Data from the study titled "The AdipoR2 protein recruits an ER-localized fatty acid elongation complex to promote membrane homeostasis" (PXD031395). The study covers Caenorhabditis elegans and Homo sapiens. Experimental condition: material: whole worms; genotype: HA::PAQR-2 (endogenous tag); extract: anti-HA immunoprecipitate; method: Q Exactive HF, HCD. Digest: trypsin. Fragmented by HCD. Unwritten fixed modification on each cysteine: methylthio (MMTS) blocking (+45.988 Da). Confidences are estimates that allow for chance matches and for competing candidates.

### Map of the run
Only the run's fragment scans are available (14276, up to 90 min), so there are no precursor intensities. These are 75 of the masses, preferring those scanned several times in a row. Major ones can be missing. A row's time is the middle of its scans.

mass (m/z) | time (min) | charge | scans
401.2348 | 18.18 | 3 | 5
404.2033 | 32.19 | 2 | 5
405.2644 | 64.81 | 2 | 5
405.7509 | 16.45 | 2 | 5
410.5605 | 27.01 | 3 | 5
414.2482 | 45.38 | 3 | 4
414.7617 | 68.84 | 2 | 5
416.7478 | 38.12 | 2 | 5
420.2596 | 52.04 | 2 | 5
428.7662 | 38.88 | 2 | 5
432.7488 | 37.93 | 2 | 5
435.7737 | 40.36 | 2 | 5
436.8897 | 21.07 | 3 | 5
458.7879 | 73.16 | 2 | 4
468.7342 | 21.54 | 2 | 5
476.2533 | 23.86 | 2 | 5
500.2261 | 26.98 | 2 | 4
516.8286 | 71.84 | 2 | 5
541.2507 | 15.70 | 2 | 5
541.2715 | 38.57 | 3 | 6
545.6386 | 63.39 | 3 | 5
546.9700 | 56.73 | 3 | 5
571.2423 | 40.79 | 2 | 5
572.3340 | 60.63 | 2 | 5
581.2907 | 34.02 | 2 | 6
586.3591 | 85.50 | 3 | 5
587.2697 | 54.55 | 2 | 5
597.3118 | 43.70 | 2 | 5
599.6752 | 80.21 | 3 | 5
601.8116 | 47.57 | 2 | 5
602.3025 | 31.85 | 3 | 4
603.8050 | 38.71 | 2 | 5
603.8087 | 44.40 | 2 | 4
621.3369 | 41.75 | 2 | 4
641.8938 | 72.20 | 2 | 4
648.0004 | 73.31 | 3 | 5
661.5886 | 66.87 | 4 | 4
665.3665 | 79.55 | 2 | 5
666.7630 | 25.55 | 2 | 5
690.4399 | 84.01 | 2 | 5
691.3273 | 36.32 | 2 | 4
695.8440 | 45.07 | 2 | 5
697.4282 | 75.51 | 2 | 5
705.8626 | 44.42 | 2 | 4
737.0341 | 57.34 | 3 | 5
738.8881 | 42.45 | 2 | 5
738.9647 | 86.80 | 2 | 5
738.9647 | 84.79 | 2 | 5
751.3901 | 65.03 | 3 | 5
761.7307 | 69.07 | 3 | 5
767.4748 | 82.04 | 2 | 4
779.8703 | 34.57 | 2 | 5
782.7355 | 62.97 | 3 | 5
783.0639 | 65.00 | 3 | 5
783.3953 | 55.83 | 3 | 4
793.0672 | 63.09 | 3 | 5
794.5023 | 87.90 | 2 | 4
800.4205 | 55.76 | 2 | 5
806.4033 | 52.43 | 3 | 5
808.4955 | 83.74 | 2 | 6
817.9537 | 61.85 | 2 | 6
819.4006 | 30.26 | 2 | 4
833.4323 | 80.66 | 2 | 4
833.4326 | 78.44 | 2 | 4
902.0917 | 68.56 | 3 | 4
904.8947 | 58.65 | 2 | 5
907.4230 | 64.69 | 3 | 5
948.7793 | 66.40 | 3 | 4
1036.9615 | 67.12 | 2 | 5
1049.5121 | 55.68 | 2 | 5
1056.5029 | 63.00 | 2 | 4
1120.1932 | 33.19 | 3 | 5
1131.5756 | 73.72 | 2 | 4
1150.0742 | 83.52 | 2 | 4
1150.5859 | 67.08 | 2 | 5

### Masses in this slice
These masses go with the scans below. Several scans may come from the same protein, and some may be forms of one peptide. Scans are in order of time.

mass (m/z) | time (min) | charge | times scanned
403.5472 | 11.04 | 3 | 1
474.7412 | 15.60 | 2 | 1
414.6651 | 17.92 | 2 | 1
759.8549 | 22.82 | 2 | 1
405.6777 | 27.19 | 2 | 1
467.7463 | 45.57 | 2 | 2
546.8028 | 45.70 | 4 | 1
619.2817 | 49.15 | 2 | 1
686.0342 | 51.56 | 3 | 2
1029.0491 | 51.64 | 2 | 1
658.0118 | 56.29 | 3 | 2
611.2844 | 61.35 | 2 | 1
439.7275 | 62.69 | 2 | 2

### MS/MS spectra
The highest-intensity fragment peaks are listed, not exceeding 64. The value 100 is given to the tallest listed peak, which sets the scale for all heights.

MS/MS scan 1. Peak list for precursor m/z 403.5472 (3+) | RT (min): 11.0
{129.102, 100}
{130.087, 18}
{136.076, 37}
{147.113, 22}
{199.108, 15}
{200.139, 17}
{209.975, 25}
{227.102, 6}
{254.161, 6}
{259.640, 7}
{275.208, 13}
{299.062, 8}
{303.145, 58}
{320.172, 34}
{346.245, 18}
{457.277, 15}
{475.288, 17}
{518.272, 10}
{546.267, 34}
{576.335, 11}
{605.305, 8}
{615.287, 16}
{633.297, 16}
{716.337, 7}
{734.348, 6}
Fragment assignments:
y1-H2O	129.102
y1-NH3	130.087
imm(Y)	136.076
y1	147.113
internal PE-CO	199.108
internal AK	200.139
internal PE	227.102
internal RP	254.161
y2	275.208
b2-NH3	303.145
b2	320.172
y3	346.245
y4-H2O	457.277
y4	475.288
a4	518.272
b4	546.267
y5	576.335
a5	605.305
b5-H2O	615.287
b5	633.297
b6-H2O	716.337
b6	734.348
Possible peptides:
1) YRPESTEAKK: secure
Protein: Large ribosomal subunit protein eL8 (rpl-7A, Q966C6, Caenorhabditis elegans)

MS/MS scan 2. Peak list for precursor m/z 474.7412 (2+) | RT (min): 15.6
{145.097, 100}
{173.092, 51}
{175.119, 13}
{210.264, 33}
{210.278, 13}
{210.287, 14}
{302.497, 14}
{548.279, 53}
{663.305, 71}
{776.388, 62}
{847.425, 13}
Fragment assignments:
a2	145.097
b2	173.092
y1	175.119
y5	548.279
y6	663.305
y7	776.388
y8	847.425
Possible peptides:
1) TALDSQSAR: secure
Protein: Large ribosomal subunit protein eL8 (rpl-7A, Q966C6, Caenorhabditis elegans)

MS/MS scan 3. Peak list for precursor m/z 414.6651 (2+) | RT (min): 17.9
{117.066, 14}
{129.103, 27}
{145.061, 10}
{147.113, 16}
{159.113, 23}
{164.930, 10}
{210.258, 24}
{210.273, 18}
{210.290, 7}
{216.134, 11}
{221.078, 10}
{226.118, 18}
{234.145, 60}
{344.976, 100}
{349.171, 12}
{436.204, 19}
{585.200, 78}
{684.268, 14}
Fragment assignments:
a2	117.066
y1-H2O	129.103
b2	145.061
y1	147.113
a3	216.134
b3-H2O	226.118
y2	234.145
y3	349.171
y4	436.204
y5	585.200
y6	684.268
Possible peptides:
1) GSVCSDSK: secure
Protein: Elongation factor 1-alpha (eef-1A.1, P53013, Caenorhabditis elegans)

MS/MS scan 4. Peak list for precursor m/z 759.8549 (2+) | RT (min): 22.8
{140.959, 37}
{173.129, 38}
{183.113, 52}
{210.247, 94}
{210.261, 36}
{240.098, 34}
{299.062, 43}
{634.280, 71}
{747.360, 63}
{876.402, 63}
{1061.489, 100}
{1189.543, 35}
Fragment assignments:
a2	173.129
b2-H2O	183.113
y5	634.280
y6	747.360
y7	876.402
y9	1061.489
y10	1189.543
Possible peptides:
1) VTEQGQELSNEER: probable
Protein: 14-3-3-like protein 1 (par-5, P41932, Caenorhabditis elegans)

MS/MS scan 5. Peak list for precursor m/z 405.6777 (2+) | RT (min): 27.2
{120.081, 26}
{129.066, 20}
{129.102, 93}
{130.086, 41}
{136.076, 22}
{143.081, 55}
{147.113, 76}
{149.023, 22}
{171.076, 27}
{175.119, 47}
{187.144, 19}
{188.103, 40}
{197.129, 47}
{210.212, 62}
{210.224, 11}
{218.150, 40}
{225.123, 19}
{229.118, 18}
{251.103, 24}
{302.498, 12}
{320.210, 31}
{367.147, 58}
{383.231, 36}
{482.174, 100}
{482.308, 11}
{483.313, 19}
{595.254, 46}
Fragment assignments:
y1-H2O	129.102
y1-NH3	130.086
y1	147.113
a2	188.103
y2	218.150
y3	367.147
y4	482.174
y5	595.254
Possible peptides:
1) NTLDCAK: secure
Protein: ADP/ATP translocase (ant-1.1, O45865, Caenorhabditis elegans)

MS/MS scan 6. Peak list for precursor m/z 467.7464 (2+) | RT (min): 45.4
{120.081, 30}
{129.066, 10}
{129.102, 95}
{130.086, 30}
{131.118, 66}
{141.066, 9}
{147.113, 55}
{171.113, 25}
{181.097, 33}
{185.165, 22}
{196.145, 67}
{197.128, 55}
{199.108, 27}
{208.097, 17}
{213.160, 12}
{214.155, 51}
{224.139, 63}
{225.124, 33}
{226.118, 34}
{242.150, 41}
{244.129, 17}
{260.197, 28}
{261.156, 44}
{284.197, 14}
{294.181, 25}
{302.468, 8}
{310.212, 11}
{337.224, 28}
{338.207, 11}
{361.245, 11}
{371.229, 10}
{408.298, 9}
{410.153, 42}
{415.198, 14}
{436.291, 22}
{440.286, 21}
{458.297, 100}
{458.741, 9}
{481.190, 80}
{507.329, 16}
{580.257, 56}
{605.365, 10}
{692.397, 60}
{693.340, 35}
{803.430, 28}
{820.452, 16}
Fragment assignments:
y1-H2O	129.102
y1-NH3	130.086
y1	147.113
internal VA	171.113
internal IV-CO	185.165
internal IV	213.160
a2	214.155
b2-H2O	224.139
b2-NH3	225.124
b2	242.150
y2-NH3	244.129
y2	261.156
internal IVA	284.197
b3-H2O	337.224
b3-NH3	338.207
y3	410.153
b4-H2O	436.291
precursor-H2O++	458.741
y4	481.190
b5-H2O	507.329
y5	580.257
y6	693.340
Possible peptides:
1) QLIVACNK: secure
Protein: Elongation factor 1-alpha (eef-1A.1, P53013, Caenorhabditis elegans)

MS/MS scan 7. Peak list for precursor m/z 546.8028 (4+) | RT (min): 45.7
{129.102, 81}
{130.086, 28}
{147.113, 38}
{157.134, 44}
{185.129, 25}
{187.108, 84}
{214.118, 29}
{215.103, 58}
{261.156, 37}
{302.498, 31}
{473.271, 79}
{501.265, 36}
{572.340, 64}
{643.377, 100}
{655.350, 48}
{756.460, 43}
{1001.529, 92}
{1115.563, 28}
Fragment assignments:
y1-H2O	129.102
y1-NH3	130.086
y1	147.113
internal AL-CO	157.134
internal AL	185.129
internal VD-CO	187.108
internal VN	214.118
internal VD	215.103
y2	261.156
b5	473.271
y9++	501.265
b6	572.340
b7	643.377
b8	756.460
y9	1001.529
y10	1115.563
Possible peptides:
1) KTTAAVALVDVNPEDKSALNK: probable
Protein: Large ribosomal subunit protein eL8 (rpl-7A, Q966C6, Caenorhabditis elegans)

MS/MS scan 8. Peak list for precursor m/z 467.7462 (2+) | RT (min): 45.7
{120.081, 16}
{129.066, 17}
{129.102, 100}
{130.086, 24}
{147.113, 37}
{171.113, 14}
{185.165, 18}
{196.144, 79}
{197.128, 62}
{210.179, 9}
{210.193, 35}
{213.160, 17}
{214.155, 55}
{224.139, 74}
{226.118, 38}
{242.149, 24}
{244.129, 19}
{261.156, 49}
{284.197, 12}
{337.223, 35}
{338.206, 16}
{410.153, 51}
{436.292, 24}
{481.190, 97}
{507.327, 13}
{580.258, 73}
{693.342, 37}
The same precursor as scan 6 and at about the same time. The peaks in common include scan 6's b2, y1, y2, y3, y4, y5 and y6.
Fragment assignments:
y1-H2O	129.102
y1-NH3	130.086
y1	147.113
internal VA	171.113
internal IV-CO	185.165
internal IV	213.160
a2	214.155
b2-H2O	224.139
b2	242.149
y2-NH3	244.129
y2	261.156
internal IVA	284.197
b3-H2O	337.223
b3-NH3	338.206
y3	410.153
b4-H2O	436.292
y4	481.190
b5-H2O	507.327
y5	580.258
y6	693.342
Possible peptides:
1) QLIVACNK: secure
Protein: Elongation factor 1-alpha (eef-1A.1, P53013, Caenorhabditis elegans)

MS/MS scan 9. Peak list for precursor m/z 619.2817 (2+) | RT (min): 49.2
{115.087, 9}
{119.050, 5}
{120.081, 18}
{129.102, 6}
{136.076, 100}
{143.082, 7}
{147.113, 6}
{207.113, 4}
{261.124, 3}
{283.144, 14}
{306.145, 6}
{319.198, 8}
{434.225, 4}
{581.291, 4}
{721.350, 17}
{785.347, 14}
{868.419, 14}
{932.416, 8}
Fragment assignments:
a2	115.087
imm(F)	120.081
y1-H2O	129.102
imm(Y)	136.076
b2	143.082
y1	147.113
b3	306.145
y3	319.198
y4	434.225
y5	581.291
y7-CH4SO	721.350
y7	785.347
y8-CH4SO	868.419
y8	932.416
Possible peptides:
1) AAYFGM(ox)FDTAK: secure
Protein: ADP/ATP translocase (ant-1.1, O45865, Caenorhabditis elegans)

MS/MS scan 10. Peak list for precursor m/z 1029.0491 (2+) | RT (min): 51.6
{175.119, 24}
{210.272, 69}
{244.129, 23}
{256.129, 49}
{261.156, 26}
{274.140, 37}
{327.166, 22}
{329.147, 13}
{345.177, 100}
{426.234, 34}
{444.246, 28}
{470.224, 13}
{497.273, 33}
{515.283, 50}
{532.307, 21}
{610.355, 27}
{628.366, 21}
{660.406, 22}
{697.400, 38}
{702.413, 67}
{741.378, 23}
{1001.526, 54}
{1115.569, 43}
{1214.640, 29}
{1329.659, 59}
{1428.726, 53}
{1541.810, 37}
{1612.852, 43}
Fragment assignments:
y2-NH3	244.129
b3-H2O	256.129
y2	261.156
b3	274.140
b4-H2O	327.166
internal DVN	329.147
b4	345.177
b5-H2O	426.234
b5	444.246
internal PEDK	470.224
b6-H2O	497.273
b6	515.283
y5	532.307
b7-H2O	610.355
b7	628.366
y6	660.406
y9	1001.526
y10	1115.569
y11	1214.640
y12	1329.659
y13	1428.726
y14	1541.810
y15	1612.852
Possible peptides:
1) TTAAVALVDVNPEDKSALNK with an M+1 precursor: secure
Protein: Large ribosomal subunit protein eL8 (rpl-7A, Q966C6, Caenorhabditis elegans)

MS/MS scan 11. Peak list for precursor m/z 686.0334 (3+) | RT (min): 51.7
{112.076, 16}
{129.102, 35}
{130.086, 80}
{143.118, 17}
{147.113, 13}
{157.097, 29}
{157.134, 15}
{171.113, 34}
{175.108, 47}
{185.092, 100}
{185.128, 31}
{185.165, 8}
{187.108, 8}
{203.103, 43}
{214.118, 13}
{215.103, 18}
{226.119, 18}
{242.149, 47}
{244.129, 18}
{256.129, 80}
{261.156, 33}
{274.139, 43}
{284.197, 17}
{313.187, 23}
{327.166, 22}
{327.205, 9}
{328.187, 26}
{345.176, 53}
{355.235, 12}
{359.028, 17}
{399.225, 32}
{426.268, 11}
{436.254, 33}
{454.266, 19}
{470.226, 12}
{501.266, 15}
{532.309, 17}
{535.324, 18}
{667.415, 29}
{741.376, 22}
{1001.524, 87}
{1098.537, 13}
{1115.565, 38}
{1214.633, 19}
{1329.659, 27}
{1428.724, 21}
Against scan 7, this peptide measures about 128.10 Da lighter. The peaks in common include scan 7's y1, y2, y9, y9++ and y10. Shifted by that mass: that scan's b5 to 345.176 (b4 here).
Fragment assignments:
y1-H2O	129.102
y1-NH3	130.086
internal AV-CO	143.118
y1	147.113
internal AL-CO	157.134
internal AV	171.113
a2	175.108
b2-H2O	185.092
internal AL	185.128
internal VD-CO	187.108
b2	203.103
internal VN	214.118
internal VD	215.103
internal AAV	242.149
y2-NH3	244.129
b3-H2O	256.129
y2	261.156
b3	274.139
internal VAL	284.197
internal AAVA	313.187
b4-H2O	327.166
internal LVD	328.187
b4	345.176
internal AVAL	355.235
internal ALVD	399.225
internal PEDK	470.226
y9++	501.266
y5	532.309
y9	1001.524
y10-NH3	1098.537
y10	1115.565
y11	1214.633
y12	1329.659
y13	1428.724
Possible peptides:
1) TTAAVALVDVNPEDKSALNK: secure
Protein: Large ribosomal subunit protein eL8 (rpl-7A, Q966C6, Caenorhabditis elegans)

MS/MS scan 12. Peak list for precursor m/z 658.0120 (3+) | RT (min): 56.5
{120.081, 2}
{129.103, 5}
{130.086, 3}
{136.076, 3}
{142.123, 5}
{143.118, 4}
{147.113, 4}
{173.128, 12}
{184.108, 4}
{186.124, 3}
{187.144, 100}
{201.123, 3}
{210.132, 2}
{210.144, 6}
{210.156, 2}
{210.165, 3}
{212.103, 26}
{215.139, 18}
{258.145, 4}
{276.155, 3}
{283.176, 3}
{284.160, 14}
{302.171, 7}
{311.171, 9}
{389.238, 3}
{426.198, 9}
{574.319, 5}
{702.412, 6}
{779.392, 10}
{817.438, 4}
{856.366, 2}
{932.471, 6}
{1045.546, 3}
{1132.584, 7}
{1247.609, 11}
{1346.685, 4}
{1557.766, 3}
Fragment assignments:
y1-H2O	129.103
y1-NH3	130.086
y1	147.113
internal IS-CO	173.128
internal PN-CO	184.108
internal KG	186.124
a2	187.144
internal IS	201.123
internal PN	212.103
b2	215.139
y2-H2O	258.145
y2	276.155
b3-H2O	284.160
b3	302.171
internal PNV	311.171
y3	389.238
internal PNVD	426.198
y5	574.319
y6	702.412
y14++	779.392
y7	817.438
y8	932.471
y9	1045.546
y10	1132.584
y11	1247.609
y12	1346.685
y14	1557.766
Possible peptides:
1) TISLPNVDSIDDKGQLEK: secure
Protein: Troponin I 2 (unc-27, Q9GYF1, Caenorhabditis elegans)

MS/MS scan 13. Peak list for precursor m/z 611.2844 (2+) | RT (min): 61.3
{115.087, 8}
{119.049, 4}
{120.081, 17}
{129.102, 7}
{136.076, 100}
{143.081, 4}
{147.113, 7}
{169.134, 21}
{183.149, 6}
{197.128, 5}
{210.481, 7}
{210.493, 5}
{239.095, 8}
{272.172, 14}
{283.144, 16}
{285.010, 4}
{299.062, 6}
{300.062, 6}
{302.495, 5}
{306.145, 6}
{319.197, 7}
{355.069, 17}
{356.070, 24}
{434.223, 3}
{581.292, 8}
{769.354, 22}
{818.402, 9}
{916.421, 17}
Relative to scan 9, the neutral mass is about 15.99 Da lighter. Recurring here: that scan's b2, b3, y1, y3, y4 and y5. Shifted by that mass: scan 9's y7 to 769.354, y8 to 916.421.
Fragment assignments:
a2	115.087
imm(F)	120.081
y1-H2O	129.102
imm(Y)	136.076
b2	143.081
y1	147.113
b3	306.145
y3	319.197
y4	434.223
y5	581.292
y7	769.354
y8	916.421
Possible peptides:
1) AAYFGMFDTAK: secure
Protein: ADP/ATP translocase (ant-1.1, O45865, Caenorhabditis elegans)

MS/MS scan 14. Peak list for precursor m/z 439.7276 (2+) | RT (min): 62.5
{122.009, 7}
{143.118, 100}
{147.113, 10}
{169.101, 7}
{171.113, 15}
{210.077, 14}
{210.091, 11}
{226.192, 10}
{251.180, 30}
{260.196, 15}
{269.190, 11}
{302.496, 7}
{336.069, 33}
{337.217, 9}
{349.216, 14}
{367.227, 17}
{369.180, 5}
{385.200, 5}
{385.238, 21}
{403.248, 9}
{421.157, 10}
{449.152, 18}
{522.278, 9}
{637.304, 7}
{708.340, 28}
Fragment assignments:
a2	143.118
y1	147.113
b2	171.113
y2	260.196
internal ADC	336.069
internal LADC	449.152
y4	522.278
y5	637.304
y6	708.340
Possible peptides:
1) GLADCLIK: secure
Protein: ADP/ATP translocase (ant-1.1, O45865, Caenorhabditis elegans)

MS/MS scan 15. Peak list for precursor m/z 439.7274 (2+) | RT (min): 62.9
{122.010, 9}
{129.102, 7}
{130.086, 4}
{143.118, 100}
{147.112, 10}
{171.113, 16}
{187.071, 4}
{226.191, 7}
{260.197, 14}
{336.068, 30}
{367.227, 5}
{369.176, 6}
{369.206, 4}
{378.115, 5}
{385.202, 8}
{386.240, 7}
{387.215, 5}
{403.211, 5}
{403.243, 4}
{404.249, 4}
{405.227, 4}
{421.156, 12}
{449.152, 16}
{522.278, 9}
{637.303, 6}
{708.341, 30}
Same precursor as scan 14 and at about the same time. Recurring here: scan 14's b2, y1, y2, y4, y5 and y6.
Fragment assignments:
y1-H2O	129.102
y1-NH3	130.086
a2	143.118
y1	147.112
b2	171.113
internal AD	187.071
y2	260.197
internal ADC	336.068
internal DCL	378.115
internal LADC	449.152
y4	522.278
y5	637.303
y6	708.341
Possible peptides:
1) GLADCLIK: secure
Protein: ADP/ATP translocase (ant-1.1, O45865, Caenorhabditis elegans)

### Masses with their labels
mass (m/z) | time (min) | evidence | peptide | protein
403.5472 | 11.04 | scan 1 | YRPESTEAKK | rpl-7A
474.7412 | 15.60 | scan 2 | TALDSQSAR | rpl-7A
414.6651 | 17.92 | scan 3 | GSVCSDSK | eef-1A.1
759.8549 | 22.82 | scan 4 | VTEQGQELSNEER | par-5
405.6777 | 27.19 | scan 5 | NTLDCAK | ant-1.1
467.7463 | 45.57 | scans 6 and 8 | QLIVACNK | eef-1A.1
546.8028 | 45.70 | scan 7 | KTTAAVALVDVNPEDKSALNK | rpl-7A
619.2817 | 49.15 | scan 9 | AAYFGM(ox)FDTAK | ant-1.1
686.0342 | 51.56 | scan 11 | TTAAVALVDVNPEDKSALNK | rpl-7A
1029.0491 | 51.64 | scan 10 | TTAAVALVDVNPEDKSALNK with an M+1 precursor | rpl-7A
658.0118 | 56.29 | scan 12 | TISLPNVDSIDDKGQLEK | unc-27
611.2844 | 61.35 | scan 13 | AAYFGMFDTAK | ant-1.1
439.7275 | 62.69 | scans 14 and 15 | GLADCLIK | ant-1.1

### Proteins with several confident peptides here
- Scans 1, 2, 7, 10 and 11: 4 peptides of Large ribosomal subunit protein eL8 (rpl-7A, Q966C6, Caenorhabditis elegans). These scans cover residues 86-94, 103-112 and 198-218 of its 265 residues.
- Scans 3, 6 and 8: 2 peptides of Elongation factor 1-alpha (eef-1A.1, P53013, Caenorhabditis elegans). These scans cover residues 147-154 and 323-330 of its 463 residues.
- Scans 5, 9, 13, 14 and 15: 3 peptides of ADP/ATP translocase (ant-1.1, O45865, Caenorhabditis elegans). These scans cover residues 159-166, 192-202 and 255-261 of its 300 residues.